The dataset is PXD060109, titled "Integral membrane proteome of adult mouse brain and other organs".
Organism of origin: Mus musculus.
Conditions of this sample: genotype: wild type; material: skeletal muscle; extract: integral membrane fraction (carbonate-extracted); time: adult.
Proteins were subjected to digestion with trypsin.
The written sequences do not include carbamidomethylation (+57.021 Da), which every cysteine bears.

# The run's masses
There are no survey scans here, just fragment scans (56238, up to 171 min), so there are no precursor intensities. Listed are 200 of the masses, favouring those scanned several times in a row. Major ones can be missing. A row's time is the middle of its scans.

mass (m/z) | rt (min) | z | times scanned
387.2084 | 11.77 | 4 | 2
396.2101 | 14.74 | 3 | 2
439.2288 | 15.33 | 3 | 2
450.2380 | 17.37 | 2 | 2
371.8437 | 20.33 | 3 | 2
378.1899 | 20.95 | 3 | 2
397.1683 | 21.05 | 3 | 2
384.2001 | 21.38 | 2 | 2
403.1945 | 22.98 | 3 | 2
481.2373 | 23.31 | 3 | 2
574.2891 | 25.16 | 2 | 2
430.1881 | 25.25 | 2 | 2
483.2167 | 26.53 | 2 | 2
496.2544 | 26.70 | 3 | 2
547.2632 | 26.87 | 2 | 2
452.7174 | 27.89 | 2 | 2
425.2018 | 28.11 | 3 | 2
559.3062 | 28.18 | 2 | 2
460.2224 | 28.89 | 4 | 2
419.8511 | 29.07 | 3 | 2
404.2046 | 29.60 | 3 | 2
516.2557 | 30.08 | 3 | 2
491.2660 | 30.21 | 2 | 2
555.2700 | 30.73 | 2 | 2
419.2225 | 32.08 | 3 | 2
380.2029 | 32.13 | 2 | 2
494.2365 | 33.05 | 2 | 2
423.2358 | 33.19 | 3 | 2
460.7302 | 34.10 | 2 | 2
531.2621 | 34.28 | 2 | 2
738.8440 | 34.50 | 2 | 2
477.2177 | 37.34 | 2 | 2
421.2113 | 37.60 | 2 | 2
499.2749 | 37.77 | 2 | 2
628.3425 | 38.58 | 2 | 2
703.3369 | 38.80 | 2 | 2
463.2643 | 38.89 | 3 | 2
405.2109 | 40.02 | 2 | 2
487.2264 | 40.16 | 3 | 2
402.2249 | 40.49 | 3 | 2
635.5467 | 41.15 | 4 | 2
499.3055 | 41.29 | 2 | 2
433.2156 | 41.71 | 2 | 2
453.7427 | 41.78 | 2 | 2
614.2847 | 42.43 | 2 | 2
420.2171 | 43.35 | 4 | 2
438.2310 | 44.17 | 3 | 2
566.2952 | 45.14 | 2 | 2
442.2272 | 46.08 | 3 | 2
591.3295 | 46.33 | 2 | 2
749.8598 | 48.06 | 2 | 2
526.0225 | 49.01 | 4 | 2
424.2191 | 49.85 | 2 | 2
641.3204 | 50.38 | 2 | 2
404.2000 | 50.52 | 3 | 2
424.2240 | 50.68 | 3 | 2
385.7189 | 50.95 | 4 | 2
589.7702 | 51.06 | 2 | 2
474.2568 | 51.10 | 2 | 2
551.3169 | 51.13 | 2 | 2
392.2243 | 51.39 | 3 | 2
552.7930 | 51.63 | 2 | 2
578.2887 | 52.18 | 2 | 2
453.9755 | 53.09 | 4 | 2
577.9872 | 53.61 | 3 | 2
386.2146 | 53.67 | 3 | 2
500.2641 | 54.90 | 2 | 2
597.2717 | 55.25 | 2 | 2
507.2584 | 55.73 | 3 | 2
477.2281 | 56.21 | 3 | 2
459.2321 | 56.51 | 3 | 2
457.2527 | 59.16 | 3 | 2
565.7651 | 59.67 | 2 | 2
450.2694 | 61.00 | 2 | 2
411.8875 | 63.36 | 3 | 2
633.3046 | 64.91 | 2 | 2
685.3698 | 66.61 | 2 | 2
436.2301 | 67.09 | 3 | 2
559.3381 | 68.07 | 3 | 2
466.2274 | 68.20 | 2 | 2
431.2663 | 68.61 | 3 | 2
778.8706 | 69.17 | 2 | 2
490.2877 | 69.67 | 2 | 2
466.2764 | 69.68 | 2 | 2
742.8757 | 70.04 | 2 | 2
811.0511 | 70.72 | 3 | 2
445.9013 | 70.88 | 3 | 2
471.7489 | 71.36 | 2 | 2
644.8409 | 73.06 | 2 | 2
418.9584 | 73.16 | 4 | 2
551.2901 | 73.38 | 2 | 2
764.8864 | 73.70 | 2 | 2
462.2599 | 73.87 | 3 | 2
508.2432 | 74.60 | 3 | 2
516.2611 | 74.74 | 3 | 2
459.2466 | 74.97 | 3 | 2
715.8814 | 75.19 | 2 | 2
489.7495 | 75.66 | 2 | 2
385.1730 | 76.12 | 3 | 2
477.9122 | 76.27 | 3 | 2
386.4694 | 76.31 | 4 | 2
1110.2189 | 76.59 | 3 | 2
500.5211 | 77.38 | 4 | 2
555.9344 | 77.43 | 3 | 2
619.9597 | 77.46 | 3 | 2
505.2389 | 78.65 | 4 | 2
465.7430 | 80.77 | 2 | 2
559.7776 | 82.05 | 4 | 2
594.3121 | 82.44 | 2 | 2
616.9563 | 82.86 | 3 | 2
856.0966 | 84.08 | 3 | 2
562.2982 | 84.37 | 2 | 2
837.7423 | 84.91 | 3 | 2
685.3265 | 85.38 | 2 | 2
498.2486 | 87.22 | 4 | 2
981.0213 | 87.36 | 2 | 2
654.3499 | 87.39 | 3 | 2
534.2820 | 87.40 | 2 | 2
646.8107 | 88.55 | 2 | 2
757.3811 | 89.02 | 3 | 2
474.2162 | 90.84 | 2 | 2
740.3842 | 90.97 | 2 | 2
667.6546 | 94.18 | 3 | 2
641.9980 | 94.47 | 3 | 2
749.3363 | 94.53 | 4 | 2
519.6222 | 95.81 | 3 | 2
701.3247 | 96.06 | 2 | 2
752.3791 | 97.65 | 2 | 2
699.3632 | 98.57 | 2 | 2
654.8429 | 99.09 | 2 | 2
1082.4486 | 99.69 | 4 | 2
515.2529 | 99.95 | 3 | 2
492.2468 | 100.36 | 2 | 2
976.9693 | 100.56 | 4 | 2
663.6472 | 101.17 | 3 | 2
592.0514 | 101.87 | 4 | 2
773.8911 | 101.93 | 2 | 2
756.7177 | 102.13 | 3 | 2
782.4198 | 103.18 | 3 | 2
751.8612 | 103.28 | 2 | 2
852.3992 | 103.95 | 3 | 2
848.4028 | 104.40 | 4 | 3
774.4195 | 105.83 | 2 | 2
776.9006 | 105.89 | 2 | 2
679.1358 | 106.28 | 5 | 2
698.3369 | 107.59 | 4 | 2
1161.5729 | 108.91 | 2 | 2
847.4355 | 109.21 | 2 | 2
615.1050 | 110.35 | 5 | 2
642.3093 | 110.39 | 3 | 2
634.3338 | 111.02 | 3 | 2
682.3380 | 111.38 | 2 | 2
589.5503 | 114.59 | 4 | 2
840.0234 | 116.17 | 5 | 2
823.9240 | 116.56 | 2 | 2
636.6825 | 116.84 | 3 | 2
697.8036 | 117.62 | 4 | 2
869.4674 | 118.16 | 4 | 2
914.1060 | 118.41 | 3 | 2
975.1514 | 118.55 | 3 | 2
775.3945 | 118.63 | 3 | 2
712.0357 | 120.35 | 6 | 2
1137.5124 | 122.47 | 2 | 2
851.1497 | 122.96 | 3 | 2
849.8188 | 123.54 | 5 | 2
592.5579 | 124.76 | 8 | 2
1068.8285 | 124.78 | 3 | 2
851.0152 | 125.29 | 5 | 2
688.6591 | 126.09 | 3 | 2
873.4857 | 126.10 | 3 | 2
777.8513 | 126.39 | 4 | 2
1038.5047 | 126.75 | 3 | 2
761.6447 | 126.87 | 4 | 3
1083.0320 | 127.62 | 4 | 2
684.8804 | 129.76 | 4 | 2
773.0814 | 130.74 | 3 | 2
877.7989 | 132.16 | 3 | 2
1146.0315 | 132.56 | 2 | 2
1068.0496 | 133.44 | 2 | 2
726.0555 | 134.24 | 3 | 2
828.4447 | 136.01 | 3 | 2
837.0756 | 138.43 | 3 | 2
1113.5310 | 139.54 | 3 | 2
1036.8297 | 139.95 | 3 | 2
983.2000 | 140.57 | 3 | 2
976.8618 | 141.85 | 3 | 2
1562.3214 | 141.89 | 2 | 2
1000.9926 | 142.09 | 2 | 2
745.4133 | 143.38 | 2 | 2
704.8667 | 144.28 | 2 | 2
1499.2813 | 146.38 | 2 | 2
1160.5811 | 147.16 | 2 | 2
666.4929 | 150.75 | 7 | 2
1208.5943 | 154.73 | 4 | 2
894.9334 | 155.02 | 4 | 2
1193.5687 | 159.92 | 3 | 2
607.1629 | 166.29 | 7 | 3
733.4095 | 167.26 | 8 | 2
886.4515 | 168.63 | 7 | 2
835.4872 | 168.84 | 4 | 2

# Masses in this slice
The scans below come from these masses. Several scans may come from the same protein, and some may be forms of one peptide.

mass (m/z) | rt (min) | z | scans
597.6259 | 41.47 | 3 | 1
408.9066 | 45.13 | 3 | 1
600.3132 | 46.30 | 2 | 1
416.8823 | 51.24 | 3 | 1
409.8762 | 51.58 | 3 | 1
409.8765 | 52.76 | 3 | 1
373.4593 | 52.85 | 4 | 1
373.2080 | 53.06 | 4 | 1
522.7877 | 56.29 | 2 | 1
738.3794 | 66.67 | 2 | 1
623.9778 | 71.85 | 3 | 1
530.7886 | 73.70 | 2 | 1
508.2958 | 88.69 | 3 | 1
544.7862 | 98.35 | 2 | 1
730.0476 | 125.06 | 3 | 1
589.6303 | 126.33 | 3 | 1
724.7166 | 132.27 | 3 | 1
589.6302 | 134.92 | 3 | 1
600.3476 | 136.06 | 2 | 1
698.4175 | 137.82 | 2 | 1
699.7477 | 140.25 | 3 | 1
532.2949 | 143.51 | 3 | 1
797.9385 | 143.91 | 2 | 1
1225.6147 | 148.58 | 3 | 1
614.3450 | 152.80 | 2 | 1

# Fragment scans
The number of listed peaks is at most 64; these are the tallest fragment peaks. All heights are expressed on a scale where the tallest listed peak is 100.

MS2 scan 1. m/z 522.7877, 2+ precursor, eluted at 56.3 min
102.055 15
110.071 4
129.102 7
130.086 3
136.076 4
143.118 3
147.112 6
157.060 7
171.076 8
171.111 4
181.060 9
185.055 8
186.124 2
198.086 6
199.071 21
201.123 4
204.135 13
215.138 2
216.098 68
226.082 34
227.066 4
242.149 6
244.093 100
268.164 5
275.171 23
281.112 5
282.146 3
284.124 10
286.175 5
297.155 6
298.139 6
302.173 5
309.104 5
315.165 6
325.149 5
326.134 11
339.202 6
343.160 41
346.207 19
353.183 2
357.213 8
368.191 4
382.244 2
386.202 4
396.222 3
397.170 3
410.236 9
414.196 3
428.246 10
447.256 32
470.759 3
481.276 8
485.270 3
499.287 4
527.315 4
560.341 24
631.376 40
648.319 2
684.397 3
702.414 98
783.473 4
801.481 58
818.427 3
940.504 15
Fragment assignments: 244.093 = b2 | 702.414 = y8 | 216.098 = a2 | 801.481 = y9 | 343.160 = b3 | 631.376 = y7 | 226.082 = b2-H2O | 447.256 = y5 | 560.341 = y6 | 275.171 = y3 | 346.207 = y4 | 102.055 = immonium E | 204.135 = y2 | 326.134 = b3-NH3 | 357.213 = internal AALT | 129.102 = y1-H2O | 315.165 = a3 | 147.112 = y1 | 242.149 = internal VAA | 325.149 = b3-H2O | 286.175 = internal ALT | 268.164 = internal ALT-H2O | 386.202 = a4 | 783.473 = y9-H2O | 227.066 = b2-NH3 | 171.111 = internal VA | 684.397 = y8-H2O | 397.170 = b4-NH3 | 143.118 = internal VA-CO | 414.196 = b4 | 130.086 = y1-NH3 | 186.124 = y2-H2O | 215.138 = internal LT
Peptide call: NEVAALTAAGK (0.99)
Source protein: ATP synthase F(1) complex subunit gamma, mitochondrial (Atp5f1c, Q91VR2)

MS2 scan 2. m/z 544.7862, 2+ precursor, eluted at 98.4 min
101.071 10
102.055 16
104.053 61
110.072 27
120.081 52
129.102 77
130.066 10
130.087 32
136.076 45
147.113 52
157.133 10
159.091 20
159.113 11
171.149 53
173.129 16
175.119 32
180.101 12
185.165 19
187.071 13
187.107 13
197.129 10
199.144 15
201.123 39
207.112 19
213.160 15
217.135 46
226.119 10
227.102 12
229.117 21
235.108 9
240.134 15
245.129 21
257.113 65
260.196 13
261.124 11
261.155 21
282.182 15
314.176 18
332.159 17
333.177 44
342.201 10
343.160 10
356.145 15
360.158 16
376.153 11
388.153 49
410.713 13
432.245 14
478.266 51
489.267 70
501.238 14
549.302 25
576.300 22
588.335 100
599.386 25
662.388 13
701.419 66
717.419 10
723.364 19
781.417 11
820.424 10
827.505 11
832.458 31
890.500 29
Fragment assignments: 588.335 = y6 | 129.102 = y1-H2O | 489.267 = y5 | 701.419 = y7 | 257.113 = b2 | 104.053 = immonium M | 147.113 = y1 | 388.153 = b3 | 333.177 = y3 | 130.087 = y1-NH3 | 832.458 = y8 | 229.117 = a2 | 102.055 = immonium E | 360.158 = a3 | 432.245 = y4 | 501.238 = b4 | 343.160 = internal GVGE
Peptide call: [Formyl]-EVMIVGVGEK (0.90)
Source protein: ATP synthase F(1) complex subunit gamma, mitochondrial (Atp5f1c, Q91VR2)

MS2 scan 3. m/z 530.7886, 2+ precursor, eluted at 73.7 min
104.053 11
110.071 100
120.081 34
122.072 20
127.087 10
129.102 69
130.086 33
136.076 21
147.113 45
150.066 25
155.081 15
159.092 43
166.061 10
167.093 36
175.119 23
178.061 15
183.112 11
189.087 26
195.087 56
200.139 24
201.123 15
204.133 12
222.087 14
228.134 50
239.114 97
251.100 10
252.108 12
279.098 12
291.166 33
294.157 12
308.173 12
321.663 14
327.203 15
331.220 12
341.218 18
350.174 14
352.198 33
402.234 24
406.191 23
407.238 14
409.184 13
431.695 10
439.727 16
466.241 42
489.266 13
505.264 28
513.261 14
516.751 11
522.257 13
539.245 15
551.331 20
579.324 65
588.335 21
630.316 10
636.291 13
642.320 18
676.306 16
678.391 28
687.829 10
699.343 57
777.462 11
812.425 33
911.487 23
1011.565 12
Compared with scan 2, the neutral mass is about 28.00 Da lighter. The peaks in common include that scan's y1, y5 and y6.
Fragment assignments: 129.102 = y1-H2O | 147.113 = y1 | 130.086 = y1-NH3 | 588.335 = y6 | 201.123 = a2 | 489.266 = y5 | 104.053 = immonium M
Peptide call: EVMIVGVGEK (0.90)
Source protein: ATP synthase F(1) complex subunit gamma, mitochondrial (Atp5f1c, Q91VR2)

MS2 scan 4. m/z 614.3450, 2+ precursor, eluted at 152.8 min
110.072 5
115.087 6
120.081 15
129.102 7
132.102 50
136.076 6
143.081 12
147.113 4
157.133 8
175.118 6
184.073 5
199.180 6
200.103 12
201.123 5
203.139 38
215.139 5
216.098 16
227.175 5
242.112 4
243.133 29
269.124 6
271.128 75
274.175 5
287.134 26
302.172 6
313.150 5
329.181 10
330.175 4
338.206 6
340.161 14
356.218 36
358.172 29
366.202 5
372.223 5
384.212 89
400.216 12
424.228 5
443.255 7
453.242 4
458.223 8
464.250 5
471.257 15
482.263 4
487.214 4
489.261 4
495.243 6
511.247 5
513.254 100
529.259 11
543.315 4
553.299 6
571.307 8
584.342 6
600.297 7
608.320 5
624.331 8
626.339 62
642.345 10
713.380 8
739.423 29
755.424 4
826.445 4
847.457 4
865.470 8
Fragment assignments: 513.254 = b4 | 384.212 = b3 | 271.128 = b2 | 626.339 = b5 | 132.102 = y1 | 203.139 = y2 | 356.218 = a3 | 243.133 = a2 | 739.423 = b6 | 287.134 = internal SGAA | 216.098 = internal SGA | 471.257 = y6-H2O | 200.103 = internal GAA | 143.081 = internal AA | 329.181 = internal ISGA | 865.470 = b8-H2O | 495.243 = b4-H2O | 115.087 = internal AA-CO | 199.180 = internal LI-CO | 584.342 = y7-H2O | 274.175 = y3 | 366.202 = b3-H2O | 201.123 = internal IS | 227.175 = internal LI | 489.261 = y6
Peptide call: [Formyl]-ELIEIISGAAAL (0.90)
Source protein: ATP synthase F(1) complex subunit gamma, mitochondrial (Atp5f1c, Q91VR2)

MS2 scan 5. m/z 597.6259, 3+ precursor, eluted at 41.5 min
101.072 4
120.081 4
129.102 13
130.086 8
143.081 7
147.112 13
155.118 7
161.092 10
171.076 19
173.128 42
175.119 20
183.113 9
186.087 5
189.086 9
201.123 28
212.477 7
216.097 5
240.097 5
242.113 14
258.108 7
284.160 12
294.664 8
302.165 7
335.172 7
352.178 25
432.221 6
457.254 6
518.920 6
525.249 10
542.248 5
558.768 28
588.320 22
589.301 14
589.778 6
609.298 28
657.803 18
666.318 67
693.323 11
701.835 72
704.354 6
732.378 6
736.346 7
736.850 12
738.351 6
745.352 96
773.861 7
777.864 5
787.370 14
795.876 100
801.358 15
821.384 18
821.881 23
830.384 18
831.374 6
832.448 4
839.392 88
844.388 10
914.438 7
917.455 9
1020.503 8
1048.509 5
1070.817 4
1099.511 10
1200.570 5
Fragment assignments: 795.876 = y14 2+ | 745.352 = y13 2+ | 839.392 = y15 2+ | 701.835 = y12 2+ | 666.318 = y11 2+ | 173.128 = a2 | 609.298 = y10 2+ | 201.123 = b2 | 558.768 = y9 2+ | 352.178 = y5 2+ | 588.320 = y4 | 175.119 = y1 | 171.076 = internal ST-H2O | 657.803 = y11-NH3 2+ | 830.384 = y15-H2O 2+ | 787.370 = y14-NH3 2+ | 736.850 = y13-H2O 2+ iso1 | 284.160 = b3-H2O | 693.323 = y12-NH3 2+ | 1099.511 = y9-NH3 | 161.092 = internal ST-CO | 183.113 = b2-H2O | 189.086 = internal ST | 294.664 = y4 2+ | 258.108 = internal QE | 914.438 = y7-NH3 | 736.346 = y13-H2O 2+ | 432.221 = y3 | 240.097 = internal QE-H2O | 186.087 = internal AN | 216.097 = internal NT | 101.072 = immonium Q
Peptide call: LSTSANTGQIDDRQER (0.99)
Source protein: Solute carrier family 41 member 3 (Slc41a3, Q921R8)

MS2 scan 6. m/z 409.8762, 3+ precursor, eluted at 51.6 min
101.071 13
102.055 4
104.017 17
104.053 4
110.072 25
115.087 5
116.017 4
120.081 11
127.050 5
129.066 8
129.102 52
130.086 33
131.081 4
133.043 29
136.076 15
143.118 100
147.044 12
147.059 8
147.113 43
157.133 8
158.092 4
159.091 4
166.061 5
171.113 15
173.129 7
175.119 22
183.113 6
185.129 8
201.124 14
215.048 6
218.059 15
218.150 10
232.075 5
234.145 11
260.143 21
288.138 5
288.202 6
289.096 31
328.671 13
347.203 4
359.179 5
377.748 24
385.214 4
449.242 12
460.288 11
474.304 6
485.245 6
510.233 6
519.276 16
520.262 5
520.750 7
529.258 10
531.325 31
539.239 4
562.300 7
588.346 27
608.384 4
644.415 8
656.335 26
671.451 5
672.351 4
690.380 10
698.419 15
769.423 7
Fragment assignments: 143.118 = a2 | 129.102 = y1-H2O | 147.113 = y1 | 130.086 = y1-NH3 | 289.096 = internal CGA | 133.043 = immonium C(cam) | 656.335 = y6 | 110.072 = immonium H | 260.143 = y5 2+ | 519.276 = y5 | 218.059 = internal CG | 171.113 = b2 | 201.124 = y2-NH3 | 101.071 = internal GA-CO | 328.671 = y6 2+ | 449.242 = y9 2+ | 529.258 = y10 2+ | 218.150 = y2 | 157.133 = internal AI-CO | 129.066 = internal GA | 185.129 = internal AI | 520.750 = y10-NH3 2+ | 769.423 = y7 | 385.214 = y7 2+
Peptide call: GLCGAIHSS[Formyl]VAK (0.45); GLCGAIHS[Formyl]SVAK (0.45)
The peaks do not settle the modification site.
Source protein: ATP synthase F(1) complex subunit gamma, mitochondrial (Atp5f1c, Q91VR2)

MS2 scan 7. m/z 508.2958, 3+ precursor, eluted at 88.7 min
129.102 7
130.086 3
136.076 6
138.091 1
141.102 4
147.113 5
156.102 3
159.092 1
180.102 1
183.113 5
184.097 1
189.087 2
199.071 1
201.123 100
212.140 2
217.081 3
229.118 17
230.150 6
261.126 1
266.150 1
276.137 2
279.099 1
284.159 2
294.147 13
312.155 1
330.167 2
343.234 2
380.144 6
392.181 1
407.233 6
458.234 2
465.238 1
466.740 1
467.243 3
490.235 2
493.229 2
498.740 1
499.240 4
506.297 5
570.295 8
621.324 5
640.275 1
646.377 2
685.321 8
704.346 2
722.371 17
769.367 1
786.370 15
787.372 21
Fragment assignments: no assignments
Peptide call: unidentified

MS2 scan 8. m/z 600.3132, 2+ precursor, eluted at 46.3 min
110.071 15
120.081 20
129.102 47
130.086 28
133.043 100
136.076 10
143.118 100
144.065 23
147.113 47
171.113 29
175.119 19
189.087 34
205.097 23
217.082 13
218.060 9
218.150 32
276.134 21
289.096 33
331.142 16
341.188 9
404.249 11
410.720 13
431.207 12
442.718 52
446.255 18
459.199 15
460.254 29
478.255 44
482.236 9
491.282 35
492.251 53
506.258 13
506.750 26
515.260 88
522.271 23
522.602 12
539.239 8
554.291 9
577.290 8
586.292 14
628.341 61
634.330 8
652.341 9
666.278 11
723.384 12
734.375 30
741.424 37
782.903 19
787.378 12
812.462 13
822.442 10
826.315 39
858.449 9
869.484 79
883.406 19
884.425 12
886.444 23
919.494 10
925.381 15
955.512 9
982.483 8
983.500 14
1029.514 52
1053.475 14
Fragment assignments: 143.118 = a2 | 133.043 = immonium C(cam) | 515.260 = y10 2+ | 869.484 = y9 | 628.341 = y6 | 1029.514 = y10 | 129.102 = y1-H2O | 147.113 = y1 | 741.424 = y7 | 491.282 = y5 | 289.096 = internal CGA | 218.150 = y2 | 171.113 = b2 | 130.086 = y1-NH3 | 506.750 = y10-NH3 2+ | 883.406 = b9 | 331.142 = b3 | 459.199 = b5 | 110.071 = immonium H | 506.258 = y10-H2O 2+ | 812.462 = y8 | 431.207 = a5 | 404.249 = y4 | 218.060 = internal CG | 982.483 = b10
Peptide call: GLCGAIHSSVAK (0.99)
Source protein: ATP synthase F(1) complex subunit gamma, mitochondrial (Atp5f1c, Q91VR2)

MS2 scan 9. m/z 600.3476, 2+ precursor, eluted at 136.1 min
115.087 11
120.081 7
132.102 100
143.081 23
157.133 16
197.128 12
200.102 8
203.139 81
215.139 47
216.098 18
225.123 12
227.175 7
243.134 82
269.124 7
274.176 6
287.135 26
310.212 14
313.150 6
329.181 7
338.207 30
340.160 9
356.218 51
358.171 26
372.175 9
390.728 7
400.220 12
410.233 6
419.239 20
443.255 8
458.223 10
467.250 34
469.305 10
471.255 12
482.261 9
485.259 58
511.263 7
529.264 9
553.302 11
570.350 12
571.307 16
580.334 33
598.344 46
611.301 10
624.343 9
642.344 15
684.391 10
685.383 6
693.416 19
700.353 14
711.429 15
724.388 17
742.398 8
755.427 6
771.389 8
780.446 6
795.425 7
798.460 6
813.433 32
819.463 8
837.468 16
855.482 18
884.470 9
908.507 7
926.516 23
Compared with scan 4, the neutral mass is about 27.99 Da lighter. Recurring here: that scan's y1, y2 and y3. Shifted by that mass: scan 4's b2 to 243.134, b3 to 356.218, b4 to 485.259, b5 to 598.344, b6 to 711.429.
Fragment assignments: 132.102 = y1 | 243.134 = b2 | 203.139 = y2 | 485.259 = b4 | 356.218 = b3 | 215.139 = a2 | 598.344 = b5 | 467.250 = b4-H2O | 580.334 = b5-H2O | 338.207 = b3-H2O | 287.135 = internal SGAA | 926.516 = b9 | 143.081 = internal AA | 693.416 = b6-H2O | 216.098 = internal SGA | 855.482 = b8 | 837.468 = b8-H2O | 711.429 = b6 | 471.255 = y6-H2O | 570.350 = a5 | 225.123 = b2-H2O | 115.087 = internal AA-CO | 469.305 = internal LIEI | 200.102 = internal GAA | 227.175 = internal LI | 329.181 = internal ISGA | 908.507 = b9-H2O | 780.446 = b7-H2O | 798.460 = b7 | 274.176 = y3
Peptide call: ELIEIISGAAAL (0.99)
Source protein: ATP synthase F(1) complex subunit gamma, mitochondrial (Atp5f1c, Q91VR2)

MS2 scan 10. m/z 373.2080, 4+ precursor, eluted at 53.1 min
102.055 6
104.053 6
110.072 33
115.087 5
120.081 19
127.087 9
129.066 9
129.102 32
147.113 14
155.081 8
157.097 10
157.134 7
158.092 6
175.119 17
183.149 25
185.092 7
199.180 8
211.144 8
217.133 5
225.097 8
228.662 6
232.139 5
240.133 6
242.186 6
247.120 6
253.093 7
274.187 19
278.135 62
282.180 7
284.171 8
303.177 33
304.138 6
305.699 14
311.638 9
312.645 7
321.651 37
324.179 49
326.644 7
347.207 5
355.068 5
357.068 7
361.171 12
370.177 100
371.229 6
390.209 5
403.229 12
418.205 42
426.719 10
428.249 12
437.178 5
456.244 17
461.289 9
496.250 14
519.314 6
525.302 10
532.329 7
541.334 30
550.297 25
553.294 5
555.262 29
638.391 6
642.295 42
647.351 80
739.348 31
Fragment assignments: 370.177 = y7 2+ | 278.135 = y5 2+ | 418.205 = y4 | 642.295 = y6 | 321.651 = y6 2+ | 303.177 = y3 | 110.072 = immonium H | 739.348 = y7 | 541.334 = b5 | 555.262 = y5 | 183.149 = internal PL-CO | 175.119 = y1 | 428.249 = internal KELG | 361.171 = y7-H2O 2+ | 426.719 = y8 2+ | 157.097 = internal PS-CO | 127.087 = internal GP-CO | 129.066 = internal AG | 211.144 = internal PL | 225.097 = internal SH | 155.081 = internal GP | 185.092 = internal PS | 312.645 = y6-H2O 2+ | 253.093 = internal HD | 247.120 = y7 3+ | 371.229 = b3 | 102.055 = immonium E | 242.186 = b2 | 638.391 = b6 | 158.092 = y1-NH3 | 232.139 = y2 | 437.178 = internal PSHD
Peptide call: LKELGPLPSHDAGR (0.99)
Source protein: Solute carrier family 41 member 3 (Slc41a3, Q921R8)

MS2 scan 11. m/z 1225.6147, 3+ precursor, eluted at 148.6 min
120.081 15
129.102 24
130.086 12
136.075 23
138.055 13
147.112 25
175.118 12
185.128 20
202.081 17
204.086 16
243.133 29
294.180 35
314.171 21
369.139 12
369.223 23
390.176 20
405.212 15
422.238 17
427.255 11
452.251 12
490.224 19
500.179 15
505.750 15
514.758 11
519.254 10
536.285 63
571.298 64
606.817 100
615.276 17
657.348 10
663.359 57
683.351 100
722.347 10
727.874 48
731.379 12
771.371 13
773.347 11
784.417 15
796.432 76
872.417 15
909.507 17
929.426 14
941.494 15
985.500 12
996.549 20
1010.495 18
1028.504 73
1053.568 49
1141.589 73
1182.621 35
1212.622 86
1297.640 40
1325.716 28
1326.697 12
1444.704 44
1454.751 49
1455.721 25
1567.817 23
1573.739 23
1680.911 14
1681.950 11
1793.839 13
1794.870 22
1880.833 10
Fragment assignments: 606.817 = b12 2+ | 683.351 = y5 | 1212.622 = b12 | 796.432 = y6 | 1028.504 = b10 | 1141.589 = b11 | 571.298 = b11 2+ | 536.285 = y4 | 663.359 = b13 2+ | 1053.568 = y9 | 1454.751 = b14 | 727.874 = b14 2+ | 1444.704 = y12 | 1297.640 = y11 | 1182.621 = y10 | 294.180 = y2 | 243.133 = internal LE | 1325.716 = b13 | 147.112 = y1 | 129.102 = y1-H2O | 1567.817 = b15 | 1573.739 = y13 | 136.075 = immonium Y | 314.171 = internal ALE | 185.128 = internal IA | 996.549 = y8 | 390.176 = internal FNQ | 1010.495 = b10-H2O | 909.507 = y7 | 202.081 = internal NS | 422.238 = y3 | 505.750 = b10-H2O 2+ | 120.081 = immonium F | 784.417 = b15 2+ | 941.494 = b18 2+ | 405.212 = y3-NH3 | 1680.911 = b16 | 929.426 = b9 | 1793.839 = y15 | 771.371 = b7 | 452.251 = b4 | 130.086 = y1-NH3 | 427.255 = internal IALE | 514.758 = b10 2+ | 1880.833 = y16 | 519.254 = y4-NH3
Peptide call: KPPT[Formyl]FGDASVIALELLNSGYEFDEGSIIFNQFK (0.55); [Formyl]-KPPTFGDASVIALELLNSGYEFDEGSIIFNQFK (0.30); other (0.15)
The peaks do not settle the modification site.
Source protein: ATP synthase F(1) complex subunit gamma, mitochondrial (Atp5f1c, Q91VR2)

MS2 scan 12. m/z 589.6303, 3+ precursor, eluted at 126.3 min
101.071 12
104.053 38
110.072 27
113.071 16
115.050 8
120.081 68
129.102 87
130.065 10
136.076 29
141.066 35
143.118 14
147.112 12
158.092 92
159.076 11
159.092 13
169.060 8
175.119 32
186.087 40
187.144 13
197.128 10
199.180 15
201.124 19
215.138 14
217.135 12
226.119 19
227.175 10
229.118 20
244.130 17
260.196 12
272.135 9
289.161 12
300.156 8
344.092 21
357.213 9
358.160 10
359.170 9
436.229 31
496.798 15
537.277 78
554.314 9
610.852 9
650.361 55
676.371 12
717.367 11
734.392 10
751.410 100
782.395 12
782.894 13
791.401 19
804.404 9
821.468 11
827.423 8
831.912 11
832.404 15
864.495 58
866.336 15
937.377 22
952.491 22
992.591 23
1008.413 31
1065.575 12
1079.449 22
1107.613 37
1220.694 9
Fragment assignments: 751.410 = y6 | 158.092 = a2 | 537.277 = y4 | 120.081 = immonium F | 864.495 = y7 | 650.361 = y5 | 186.087 = b2 | 104.053 = immonium M | 1107.613 = y9 | 175.119 = y1 | 436.229 = y3 | 992.591 = y8 | 229.118 = internal ID | 201.124 = internal ID-CO | 791.401 = y13 2+ | 244.130 = internal DK | 496.798 = y8 2+ | 215.138 = internal LT | 187.144 = internal LT-CO | 782.894 = y13-NH3 2+ | 289.161 = y2 | 782.395 = y13-H2O 2+ | 676.371 = y11 2+ | 197.128 = internal LT-H2O | 272.135 = y2-NH3 | 610.852 = y10 2+ | 554.314 = y9 2+ | 357.213 = internal IDK | 1220.694 = y10 | 169.060 = b2-NH3
Peptide call: NAS[Formyl]DMIDKLTLTFNR (0.90)
Source protein: ATP synthase F(1) complex subunit gamma, mitochondrial (Atp5f1c, Q91VR2)

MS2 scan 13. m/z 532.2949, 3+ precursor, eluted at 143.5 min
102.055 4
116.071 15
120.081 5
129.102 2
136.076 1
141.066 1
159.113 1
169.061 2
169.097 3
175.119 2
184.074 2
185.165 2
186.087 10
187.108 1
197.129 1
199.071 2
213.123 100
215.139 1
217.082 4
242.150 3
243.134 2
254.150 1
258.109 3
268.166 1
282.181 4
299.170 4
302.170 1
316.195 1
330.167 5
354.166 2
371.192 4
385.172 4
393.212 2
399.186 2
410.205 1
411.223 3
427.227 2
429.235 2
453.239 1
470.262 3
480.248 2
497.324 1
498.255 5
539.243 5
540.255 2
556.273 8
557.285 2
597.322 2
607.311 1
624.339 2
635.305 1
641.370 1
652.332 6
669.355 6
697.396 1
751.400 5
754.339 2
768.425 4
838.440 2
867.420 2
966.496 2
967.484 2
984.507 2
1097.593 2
Fragment assignments: 213.123 = y2 | 116.071 = y1 | 186.087 = b2 | 556.273 = b5 | 669.355 = b6 | 652.332 = b6-NH3 | 751.400 = b7-NH3 | 539.243 = b5-NH3 | 330.167 = internal SEL | 217.082 = internal SE | 371.192 = internal LQE | 102.055 = immonium E | 768.425 = b7 | 299.170 = b3 | 169.097 = internal VS-H2O | 258.109 = internal QE | 242.150 = internal LQ | 470.262 = internal QELV | 966.496 = b9-H2O | 967.484 = b9-NH3 | 199.071 = internal SE-H2O | 169.061 = b2-NH3 | 984.507 = b9 | 243.134 = internal EL | 429.235 = internal ELVS | 427.227 = b4 | 838.440 = b8-NH3 | 1097.593 = b10 | 159.113 = internal VS-CO | 197.129 = internal VP | 410.205 = b4-NH3 | 187.108 = internal VS | 215.139 = internal EL-CO
Peptide call: ANLQELVSELVSVPP (0.99)
Source protein: Solute carrier family 41 member 3 (Slc41a3, Q921R8)

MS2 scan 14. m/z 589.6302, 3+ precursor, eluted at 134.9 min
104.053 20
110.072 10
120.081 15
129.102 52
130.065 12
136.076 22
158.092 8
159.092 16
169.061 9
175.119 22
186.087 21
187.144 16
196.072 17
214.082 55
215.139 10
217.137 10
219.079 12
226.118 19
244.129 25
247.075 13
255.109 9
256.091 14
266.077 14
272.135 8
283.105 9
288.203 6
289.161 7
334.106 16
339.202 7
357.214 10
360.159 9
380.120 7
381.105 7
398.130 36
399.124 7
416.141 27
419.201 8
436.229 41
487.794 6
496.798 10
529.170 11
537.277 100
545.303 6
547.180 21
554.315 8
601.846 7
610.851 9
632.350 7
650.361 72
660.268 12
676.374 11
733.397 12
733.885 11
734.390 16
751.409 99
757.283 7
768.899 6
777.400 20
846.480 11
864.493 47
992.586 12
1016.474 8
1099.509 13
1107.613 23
Same precursor as scan 12, but 9 min later. A modification may sit on another residue here, which would move the fragments between the two sites. Shared peaks include scan 12's y6, y7, y8, y8 2+, y9, y9 2+, y10 2+ and y11 2+.
Fragment assignments: 537.277 = y4 | 751.409 = y6 | 650.361 = y5 | 214.082 = b2 | 864.493 = y7 | 436.229 = y3 | 398.130 = b4-H2O | 416.141 = b4 | 244.129 = internal DK | 1107.613 = y9 | 175.119 = y1 | 547.180 = b5 | 186.087 = a2 | 104.053 = immonium M | 777.400 = y13 2+ | 196.072 = b2-H2O | 334.106 = internal SDM | 734.390 = y6-NH3 | 187.144 = internal LT-CO | 120.081 = immonium F | 1099.509 = b10-H2O | 247.075 = internal DM | 733.397 = y6-H2O | 660.268 = b6 | 219.079 = internal DM-CO | 992.586 = y8 | 529.170 = b5-H2O | 733.885 = y12 2+ | 846.480 = y7-H2O | 676.374 = y11 2+ | 496.798 = y8 2+ | 215.139 = internal LT | 357.214 = internal IDK | 360.159 = internal DMI | 283.105 = b3-H2O | 610.851 = y10 2+ | 272.135 = y2-NH3 | 554.315 = y9 2+ | 419.201 = y3-NH3 | 1016.474 = b9 | 158.092 = y1-NH3 | 632.350 = y5-H2O | 289.161 = y2 | 757.283 = b7-H2O | 601.846 = y10-H2O 2+ | 487.794 = y8-H2O 2+ | 545.303 = y9-H2O 2+
Peptide call: [Formyl]-NASDMIDKLTLTFNR (0.90)
Source protein: ATP synthase F(1) complex subunit gamma, mitochondrial (Atp5f1c, Q91VR2)

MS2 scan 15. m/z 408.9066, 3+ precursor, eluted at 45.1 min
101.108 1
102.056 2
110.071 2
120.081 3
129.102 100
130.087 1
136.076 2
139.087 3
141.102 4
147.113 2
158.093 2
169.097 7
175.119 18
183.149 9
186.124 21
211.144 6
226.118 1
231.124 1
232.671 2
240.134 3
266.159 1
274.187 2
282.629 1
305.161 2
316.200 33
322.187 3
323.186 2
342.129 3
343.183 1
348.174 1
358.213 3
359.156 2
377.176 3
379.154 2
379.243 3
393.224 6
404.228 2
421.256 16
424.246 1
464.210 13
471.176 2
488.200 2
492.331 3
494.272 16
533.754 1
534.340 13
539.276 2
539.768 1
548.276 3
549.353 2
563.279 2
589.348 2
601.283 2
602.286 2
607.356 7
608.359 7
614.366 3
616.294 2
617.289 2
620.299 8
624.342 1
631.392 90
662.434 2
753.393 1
Fragment assignments: 175.119 = y1 | 464.210 = y4 | 620.299 = y6 | 492.331 = b4 | 379.243 = b3 | 377.176 = y3 | 158.093 = y1-NH3 | 110.071 = immonium H | 602.286 = y6-H2O | 563.279 = y5 | 662.434 = b6 | 266.159 = b2 | 101.108 = a1
Peptide call: KHLIIGVSSDR (0.90)
Source protein: ATP synthase F(1) complex subunit gamma, mitochondrial (Atp5f1c, Q91VR2)
Probably mixed in: KDDEKLTAFR (3+), giving 322.187 = y2 | 359.156 = b3 | 393.224 = y3 | 488.200 = b4 | 494.272 = y4 | 607.356 = y5 | 616.294 = b5

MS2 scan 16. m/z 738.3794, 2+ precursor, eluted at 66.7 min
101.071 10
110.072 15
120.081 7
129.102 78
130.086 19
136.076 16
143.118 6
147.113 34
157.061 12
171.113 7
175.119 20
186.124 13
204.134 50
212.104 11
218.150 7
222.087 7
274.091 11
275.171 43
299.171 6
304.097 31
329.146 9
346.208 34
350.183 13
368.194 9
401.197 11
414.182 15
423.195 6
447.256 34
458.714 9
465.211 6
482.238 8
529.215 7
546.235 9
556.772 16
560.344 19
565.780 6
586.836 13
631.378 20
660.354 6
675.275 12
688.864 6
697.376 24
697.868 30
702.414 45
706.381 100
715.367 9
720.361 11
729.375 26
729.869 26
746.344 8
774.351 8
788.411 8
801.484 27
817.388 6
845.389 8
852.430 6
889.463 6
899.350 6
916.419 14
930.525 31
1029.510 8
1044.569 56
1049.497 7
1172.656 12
Compared with scan 1, this peptide measures about 431.18 Da heavier. Shared peaks include that scan's y2, y3, y4, y5, y6, y7, y8 and y9. Shifted by that mass: scan 1's b2 to 675.275 (b5 here), b3 to 774.351 (b6 here), b4 to 845.389 (b7 here).
Fragment assignments: 706.381 = prec-CH4SO 2+ | 129.102 = y1-H2O | 1044.569 = y11 | 204.134 = y2 | 702.414 = y8 | 275.171 = y3 | 346.208 = y4 | 147.113 = y1 | 447.256 = y5 | 930.525 = y10 | 304.097 = b2 | 801.484 = y9 | 729.869 = prec-NH3 2+ | 729.375 = prec-H2O 2+ | 631.378 = y7 | 560.344 = y6 | 130.086 = y1-NH3 | 556.772 = b10-H2O 2+ | 414.182 = b3-H2O | 916.419 = b8 | 586.836 = y12 2+ | 186.124 = y2-H2O | 157.061 = b1 | 1172.656 = y12 | 675.275 = b5 | 101.071 = immonium Q | 458.714 = b8 2+ | 368.194 = b3-CH4SO | 546.235 = b4 | 845.389 = b7 | 482.238 = b4-CH4SO | 774.351 = b6 | 1029.510 = b9 | 171.113 = internal VA | 660.354 = y13 2+ | 143.118 = internal VA-CO | 565.780 = b10 2+ | 423.195 = b7 2+ | 817.388 = a7
Peptide call: [Formyl]-QM[Oxidation]KNEVAALTAAGK (0.90)
Source protein: ATP synthase F(1) complex subunit gamma, mitochondrial (Atp5f1c, Q91VR2)

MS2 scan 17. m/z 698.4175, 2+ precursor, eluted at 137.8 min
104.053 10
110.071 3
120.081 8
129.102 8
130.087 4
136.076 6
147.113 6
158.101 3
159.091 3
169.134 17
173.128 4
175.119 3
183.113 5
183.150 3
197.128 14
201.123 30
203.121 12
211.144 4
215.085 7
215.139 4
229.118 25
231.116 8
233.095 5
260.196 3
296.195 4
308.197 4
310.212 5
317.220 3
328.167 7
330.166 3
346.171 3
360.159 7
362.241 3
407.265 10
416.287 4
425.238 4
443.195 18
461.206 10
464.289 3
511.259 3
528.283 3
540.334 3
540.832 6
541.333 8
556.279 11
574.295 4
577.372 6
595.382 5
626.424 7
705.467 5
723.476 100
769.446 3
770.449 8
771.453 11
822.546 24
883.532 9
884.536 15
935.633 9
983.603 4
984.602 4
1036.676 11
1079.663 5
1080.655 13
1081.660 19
Fragment assignments: 723.476 = y7 | 201.123 = a2 | 229.118 = b2 | 822.546 = y8 | 443.195 = b4-H2O | 169.134 = internal VP-CO | 197.128 = internal VP | 1036.676 = y10 | 556.279 = b5-H2O | 104.053 = immonium M | 407.265 = internal LVPP | 461.206 = b4 | 935.633 = y9 | 129.102 = y1-H2O | 626.424 = y6 | 360.159 = b3 | 215.085 = internal MT-H2O | 577.372 = internal PPLVGL | 147.113 = y1 | 233.095 = internal MT | 310.212 = internal LVP | 215.139 = internal TL | 416.287 = y4 | 574.295 = b5 | 308.197 = internal PPL | 130.087 = y1-NH3 | 211.144 = internal PL | 317.220 = y3 | 362.241 = y7 2+ | 464.289 = internal PPLVG | 260.196 = y2 | 183.150 = internal PL-CO
Peptide call: DLMTLVPPLVGLK (0.99)
Source protein: Solute carrier family 41 member 3 (Slc41a3, Q921R8)

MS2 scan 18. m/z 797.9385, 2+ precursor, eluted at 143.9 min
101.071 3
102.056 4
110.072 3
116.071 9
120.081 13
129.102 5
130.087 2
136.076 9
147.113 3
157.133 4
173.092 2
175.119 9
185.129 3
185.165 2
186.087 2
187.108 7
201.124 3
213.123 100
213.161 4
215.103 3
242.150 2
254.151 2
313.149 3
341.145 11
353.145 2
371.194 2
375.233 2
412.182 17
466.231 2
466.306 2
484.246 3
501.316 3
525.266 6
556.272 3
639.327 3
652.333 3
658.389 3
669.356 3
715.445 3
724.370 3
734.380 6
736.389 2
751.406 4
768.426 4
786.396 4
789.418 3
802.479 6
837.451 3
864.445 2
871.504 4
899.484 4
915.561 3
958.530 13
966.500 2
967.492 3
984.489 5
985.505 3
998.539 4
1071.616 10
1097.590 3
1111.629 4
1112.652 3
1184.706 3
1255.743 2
The same neutral mass as scan 13, at another charge and at about the same time. Shared peaks include scan 13's b2, b5, b6, b7, b10, y1 and y2.
Fragment assignments: 213.123 = y2 | 116.071 = y1 | 768.426 = b7 | 751.406 = b7-NH3 | 102.056 = immonium E | 669.356 = b6 | 837.451 = b8-H2O | 1097.590 = b10 | 652.333 = b6-NH3 | 789.418 = prec-NH3 2+ | 101.071 = immonium Q | 556.272 = b5 | 186.087 = b2 | 371.194 = internal LQE
Peptide call: ANLQELVSELVSVPP (0.99)
Source protein: Solute carrier family 41 member 3 (Slc41a3, Q921R8)

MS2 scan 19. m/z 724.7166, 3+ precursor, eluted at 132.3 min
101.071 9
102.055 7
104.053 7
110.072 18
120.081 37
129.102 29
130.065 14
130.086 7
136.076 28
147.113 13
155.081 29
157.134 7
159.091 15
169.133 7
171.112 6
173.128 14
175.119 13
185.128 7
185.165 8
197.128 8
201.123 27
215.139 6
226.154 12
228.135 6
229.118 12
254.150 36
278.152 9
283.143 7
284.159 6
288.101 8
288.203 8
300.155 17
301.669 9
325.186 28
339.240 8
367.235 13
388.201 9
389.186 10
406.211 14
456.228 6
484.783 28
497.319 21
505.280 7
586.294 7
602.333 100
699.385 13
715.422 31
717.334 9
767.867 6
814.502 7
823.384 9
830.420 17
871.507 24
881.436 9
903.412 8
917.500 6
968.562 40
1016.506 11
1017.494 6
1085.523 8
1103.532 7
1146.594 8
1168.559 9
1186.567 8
Fragment assignments: 602.333 = y5 | 968.562 = y9 | 120.081 = immonium F | 254.150 = internal PGV | 715.422 = y6 | 129.102 = y1-H2O | 155.081 = internal PG | 325.186 = internal PVQ | 484.783 = y9 2+ | 201.123 = b2 | 871.507 = y8 | 110.072 = immonium H | 830.420 = b7 | 159.091 = immonium W | 406.211 = y3 | 173.128 = a2 | 699.385 = b6 | 147.113 = y1 | 367.235 = internal PGVL | 1016.506 = b8 | 389.186 = y3-NH3 | 388.201 = y3-H2O | 101.071 = immonium Q | 301.669 = y5 2+ | 278.152 = y2 | 1085.523 = b9-H2O | 1186.567 = b10-H2O | 197.128 = internal PV | 169.133 = internal PV-CO | 1103.532 = b9 | 130.086 = y1-NH3 | 505.280 = y4 | 104.053 = immonium M | 284.159 = b3-H2O | 456.228 = internal PVQM | 228.135 = internal VQ
Peptide call: ISTFLHMWSTPGVLPVQMK (0.99)
Source protein: Solute carrier family 41 member 3 (Slc41a3, Q921R8)

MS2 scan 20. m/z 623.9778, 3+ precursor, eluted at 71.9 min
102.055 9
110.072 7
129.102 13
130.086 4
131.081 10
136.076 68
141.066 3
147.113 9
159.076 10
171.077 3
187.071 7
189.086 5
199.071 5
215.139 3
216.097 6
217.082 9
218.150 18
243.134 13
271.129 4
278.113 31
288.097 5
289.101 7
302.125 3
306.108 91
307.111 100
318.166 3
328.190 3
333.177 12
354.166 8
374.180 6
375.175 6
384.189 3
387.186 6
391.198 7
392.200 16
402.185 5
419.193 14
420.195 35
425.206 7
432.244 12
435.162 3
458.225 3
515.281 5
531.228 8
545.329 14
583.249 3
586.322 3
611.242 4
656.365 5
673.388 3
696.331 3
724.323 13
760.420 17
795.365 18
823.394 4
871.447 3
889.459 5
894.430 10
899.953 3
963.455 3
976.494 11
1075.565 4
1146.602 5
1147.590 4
Fragment assignments: 795.365 = b8 | 218.150 = y2 | 760.420 = y7 | 545.329 = y5 | 129.102 = y1-H2O | 724.323 = b7 | 432.244 = y4 | 333.177 = y3 | 976.494 = y9 | 131.081 = a2 | 159.076 = b2 | 894.430 = b9 | 102.055 = immonium E | 147.113 = y1 | 110.072 = immonium H | 387.186 = internal AVSE | 656.365 = y6-NH3 | 889.459 = y8 | 1146.602 = y11 | 1075.565 = y10 | 130.086 = y1-NH3 | 611.242 = b6 | 328.190 = y6-H2O 2+ | 673.388 = y6 | 963.455 = b10-H2O | 458.225 = internal ESQL | 899.953 = y17 2+ | 583.249 = a6 | 696.331 = a7 | 141.066 = b2-H2O | 871.447 = y8-H2O
Peptide call: ASEEGHLAVSESQLVDAK (0.99)
Source protein: Solute carrier family 41 member 3 (Slc41a3, Q921R8)

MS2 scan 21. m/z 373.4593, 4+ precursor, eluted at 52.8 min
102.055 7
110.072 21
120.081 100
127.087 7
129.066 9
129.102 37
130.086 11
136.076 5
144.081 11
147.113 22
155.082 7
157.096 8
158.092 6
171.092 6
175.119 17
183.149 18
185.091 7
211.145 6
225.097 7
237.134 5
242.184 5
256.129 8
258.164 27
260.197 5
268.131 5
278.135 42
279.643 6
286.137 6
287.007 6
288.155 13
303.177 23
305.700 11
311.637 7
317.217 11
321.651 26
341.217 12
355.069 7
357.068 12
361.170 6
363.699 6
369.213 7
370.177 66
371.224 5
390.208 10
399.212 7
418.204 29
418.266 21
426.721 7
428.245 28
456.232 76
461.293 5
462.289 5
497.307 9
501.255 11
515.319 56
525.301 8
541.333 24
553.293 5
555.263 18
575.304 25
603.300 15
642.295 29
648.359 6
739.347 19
Fragment assignments: 370.177 = y7 2+ | 278.135 = y5 2+ | 642.295 = y6 | 418.204 = y4 | 321.651 = y6 2+ | 541.333 = b5 | 303.177 = y3 | 110.072 = immonium H | 739.347 = y7 | 555.263 = y5 | 175.119 = y1 | 102.055 = immonium E | 426.721 = y8 2+ | 158.092 = y1-NH3 | 361.170 = y7-H2O 2+ | 242.184 = b2
Peptide call: LKELGPLPSHDAGR selected as M+1 (0.99)
Source protein: Solute carrier family 41 member 3 (Slc41a3, Q921R8)

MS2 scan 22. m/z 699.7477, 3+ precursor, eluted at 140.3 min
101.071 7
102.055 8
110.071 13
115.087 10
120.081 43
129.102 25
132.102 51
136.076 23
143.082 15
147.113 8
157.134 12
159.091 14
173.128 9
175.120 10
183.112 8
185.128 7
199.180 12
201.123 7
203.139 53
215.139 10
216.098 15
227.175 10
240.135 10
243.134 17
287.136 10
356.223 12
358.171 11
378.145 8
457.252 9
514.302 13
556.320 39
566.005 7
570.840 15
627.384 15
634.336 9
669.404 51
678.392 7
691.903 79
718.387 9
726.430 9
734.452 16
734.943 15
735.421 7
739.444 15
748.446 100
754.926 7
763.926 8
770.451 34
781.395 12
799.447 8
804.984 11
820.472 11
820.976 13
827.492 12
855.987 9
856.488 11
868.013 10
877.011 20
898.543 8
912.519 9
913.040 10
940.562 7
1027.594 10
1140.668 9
Compared with scan 9, the neutral mass is about 897.54 Da heavier. Recurring here: scan 9's y1 and y2. Moved by the same mass: scan 9's b2 to 1140.668 (b10 here).
Fragment assignments: 748.446 = b13 2+ | 691.903 = b12 2+ | 203.139 = y2 | 669.404 = b6 | 132.102 = y1 | 556.320 = b5 | 770.451 = b7 | 877.011 = b16 2+ | 243.134 = internal EL | 143.082 = internal AA | 570.840 = b10 2+ | 627.384 = b11 2+ | 739.444 = b13-H2O 2+ | 216.098 = internal SGA | 514.302 = b9 2+ | 199.180 = internal LI-CO | 804.984 = b14 2+ | 227.175 = internal LI | 287.136 = internal SGAA | 1027.594 = b9 | 868.013 = b16-H2O 2+ | 115.087 = internal AA-CO | 215.139 = internal IT | 173.128 = internal IS-CO | 1140.668 = b10 | 457.252 = b4 | 898.543 = b8 | 183.112 = internal IS-H2O | 102.055 = immonium E | 201.123 = internal IS | 185.128 = y2-H2O | 101.071 = immonium Q
Peptide call: TRQAVITKELIEIISGAAAL (0.99)
Source protein: ATP synthase F(1) complex subunit gamma, mitochondrial (Atp5f1c, Q91VR2)

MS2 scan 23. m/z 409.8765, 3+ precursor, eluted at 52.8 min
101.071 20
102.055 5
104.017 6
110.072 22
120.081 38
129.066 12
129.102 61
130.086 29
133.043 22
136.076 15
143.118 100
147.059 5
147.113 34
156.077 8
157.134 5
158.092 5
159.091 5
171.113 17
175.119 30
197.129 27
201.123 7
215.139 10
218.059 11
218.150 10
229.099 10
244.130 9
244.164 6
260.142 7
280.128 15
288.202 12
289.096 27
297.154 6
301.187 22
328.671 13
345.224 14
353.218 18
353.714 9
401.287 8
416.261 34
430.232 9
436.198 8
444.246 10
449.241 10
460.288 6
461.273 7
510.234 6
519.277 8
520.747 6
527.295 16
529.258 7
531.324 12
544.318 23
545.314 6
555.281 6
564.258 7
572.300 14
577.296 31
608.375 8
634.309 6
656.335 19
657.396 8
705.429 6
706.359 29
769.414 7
Fragment assignments: 143.118 = a2 | 129.102 = y1-H2O | 147.113 = y1 | 130.086 = y1-NH3 | 289.096 = internal CGA | 133.043 = immonium C(cam) | 110.072 = immonium H | 656.335 = y6 | 171.113 = b2 | 328.671 = y6 2+ | 449.241 = y9 2+ | 218.150 = y2 | 519.277 = y5 | 260.142 = y5 2+ | 201.123 = y2-NH3 | 529.258 = y10 2+ | 769.414 = y7 | 520.747 = y10-NH3 2+
Peptide call: GLCGAIHS[Formyl]SVAK (0.45); GLCGAIHSS[Formyl]VAK (0.45)
The peaks do not settle the modification site.
Source protein: ATP synthase F(1) complex subunit gamma, mitochondrial (Atp5f1c, Q91VR2)

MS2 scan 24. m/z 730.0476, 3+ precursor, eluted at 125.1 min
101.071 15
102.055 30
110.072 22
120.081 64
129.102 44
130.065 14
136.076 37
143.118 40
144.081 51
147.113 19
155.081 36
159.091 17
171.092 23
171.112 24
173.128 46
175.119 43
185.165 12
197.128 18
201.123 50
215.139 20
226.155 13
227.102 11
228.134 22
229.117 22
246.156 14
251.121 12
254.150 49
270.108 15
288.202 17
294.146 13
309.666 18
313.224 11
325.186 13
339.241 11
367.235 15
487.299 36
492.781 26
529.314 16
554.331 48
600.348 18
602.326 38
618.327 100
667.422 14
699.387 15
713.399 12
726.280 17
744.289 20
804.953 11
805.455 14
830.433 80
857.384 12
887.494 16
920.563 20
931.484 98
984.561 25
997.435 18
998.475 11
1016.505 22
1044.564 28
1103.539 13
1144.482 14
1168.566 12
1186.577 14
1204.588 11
Relative to scan 19, the neutral mass is about 15.99 Da heavier. The peaks in common include that scan's b2, b6, b7, b8, b9 and y1. Shifted by that mass, divided by the ion's charge: that scan's y2 to 294.146, y5 to 618.327, y5 2+ to 309.666, y8 to 887.494, y9 to 984.561.
Fragment assignments: 618.327 = y5 | 830.433 = b7 | 120.081 = immonium F | 201.123 = b2 | 254.150 = internal PGV | 554.331 = y5-CH4SO | 173.128 = a2 | 129.102 = y1-H2O | 492.781 = y9 2+ | 984.561 = y9 | 1016.505 = b8 | 110.072 = immonium H | 920.563 = y9-CH4SO | 147.113 = y1 | 309.666 = y5 2+ | 159.091 = immonium W | 887.494 = y8 | 699.387 = b6 | 101.071 = immonium Q | 367.235 = internal PGVL | 1186.577 = b10-H2O | 294.146 = y2 | 325.186 = internal PVQ | 1103.539 = b9 | 1204.588 = b10 | 998.475 = b8-H2O
Peptide call: ISTFLHMWSTPGVLPVQM[Oxidation]K (0.99)
Source protein: Solute carrier family 41 member 3 (Slc41a3, Q921R8)

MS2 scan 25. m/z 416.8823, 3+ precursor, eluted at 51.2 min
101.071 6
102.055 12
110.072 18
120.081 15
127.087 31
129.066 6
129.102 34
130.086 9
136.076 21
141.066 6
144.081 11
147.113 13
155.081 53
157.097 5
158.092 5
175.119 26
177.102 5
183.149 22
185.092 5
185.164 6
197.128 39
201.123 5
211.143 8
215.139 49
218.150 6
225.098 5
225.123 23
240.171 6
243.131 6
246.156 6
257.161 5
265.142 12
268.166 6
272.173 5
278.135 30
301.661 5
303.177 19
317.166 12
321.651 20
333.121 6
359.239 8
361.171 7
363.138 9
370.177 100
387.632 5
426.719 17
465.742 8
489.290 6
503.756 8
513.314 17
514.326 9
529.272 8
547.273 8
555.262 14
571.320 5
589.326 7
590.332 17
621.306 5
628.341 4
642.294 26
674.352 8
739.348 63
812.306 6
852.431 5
Against scan 10, the neutral mass is about 241.18 Da lighter. Recurring here: that scan's y3, y5, y5 2+, y6, y6 2+, y7, y7 2+ and y8 2+.
Fragment assignments: 370.177 = y7 2+ | 739.348 = y7 | 155.081 = internal GP | 215.139 = a2 | 127.087 = internal GP-CO | 278.135 = y5 2+ | 175.119 = y1 | 642.294 = y6 | 225.123 = b2-H2O | 183.149 = internal PL-CO | 321.651 = y6 2+ | 303.177 = y3 | 110.072 = immonium H | 426.719 = y8 2+ | 555.262 = y5 | 102.055 = a1 | 317.166 = y9 3+ | 503.756 = y10 2+ | 211.143 = internal PL | 361.171 = y7-H2O 2+ | 243.131 = b2 | 268.166 = internal LGP | 101.071 = internal AG-CO | 129.066 = internal AG | 158.092 = y1-NH3 | 185.092 = internal PS | 225.098 = internal SH | 852.431 = y8 | 157.097 = internal PS-CO
Peptide call: ELGPLPSHDAGR (0.99)
Source protein: Solute carrier family 41 member 3 (Slc41a3, Q921R8)

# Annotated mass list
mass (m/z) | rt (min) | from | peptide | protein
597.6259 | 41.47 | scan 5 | LSTSANTGQIDDRQER | Slc41a3
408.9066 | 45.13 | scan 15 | KHLIIGVSSDR | Atp5f1c
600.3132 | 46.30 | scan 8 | GLCGAIHSSVAK | Atp5f1c
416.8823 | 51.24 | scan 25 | ELGPLPSHDAGR | Slc41a3
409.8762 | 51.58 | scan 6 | GLCGAIHSS[Formyl]VAK (site uncertain) | Atp5f1c
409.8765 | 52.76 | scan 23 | GLCGAIHS[Formyl]SVAK (site uncertain) | Atp5f1c
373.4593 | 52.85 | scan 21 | LKELGPLPSHDAGR selected as M+1 | Slc41a3
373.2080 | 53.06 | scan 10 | LKELGPLPSHDAGR | Slc41a3
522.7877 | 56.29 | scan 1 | NEVAALTAAGK | Atp5f1c
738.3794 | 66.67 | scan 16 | [Formyl]-QM[Oxidation]KNEVAALTAAGK | Atp5f1c
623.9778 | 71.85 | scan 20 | ASEEGHLAVSESQLVDAK | Slc41a3
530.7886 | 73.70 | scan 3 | EVMIVGVGEK | Atp5f1c
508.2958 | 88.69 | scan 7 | not assigned | -
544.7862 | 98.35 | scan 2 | [Formyl]-EVMIVGVGEK | Atp5f1c
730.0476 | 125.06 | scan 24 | ISTFLHMWSTPGVLPVQM[Oxidation]K | Slc41a3
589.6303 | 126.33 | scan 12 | NAS[Formyl]DMIDKLTLTFNR | Atp5f1c
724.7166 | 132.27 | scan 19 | ISTFLHMWSTPGVLPVQMK | Slc41a3
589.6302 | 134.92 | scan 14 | [Formyl]-NASDMIDKLTLTFNR | Atp5f1c
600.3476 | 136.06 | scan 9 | ELIEIISGAAAL | Atp5f1c
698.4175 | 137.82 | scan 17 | DLMTLVPPLVGLK | Slc41a3
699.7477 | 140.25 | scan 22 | TRQAVITKELIEIISGAAAL | Atp5f1c
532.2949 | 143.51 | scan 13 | ANLQELVSELVSVPP | Slc41a3
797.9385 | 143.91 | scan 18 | ANLQELVSELVSVPP | Slc41a3
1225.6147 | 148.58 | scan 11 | KPPT[Formyl]FGDASVIALELLNSGYEFDEGSIIFNQFK (site uncertain) | Atp5f1c
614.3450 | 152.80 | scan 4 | [Formyl]-ELIEIISGAAAL | Atp5f1c

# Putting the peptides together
- Scans 1, 2, 3, 4, 6, 8, 9, 11, 12, 14, 15, 16, 22 and 23: 9 peptides of ATP synthase F(1) complex subunit gamma, mitochondrial (Atp5f1c, Q91VR2). These scans cover residues 90-136, 159-191 and 263-297 of its 298 residues.
- Scans 5, 10, 13, 17, 18, 19, 20, 21, 24 and 25: 7 peptides of Solute carrier family 41 member 3 (Slc41a3, Q921R8). These scans cover residues 17-30, 34-51, 101-113, 124-139, 337-355 and 474-488 of its 488 residues.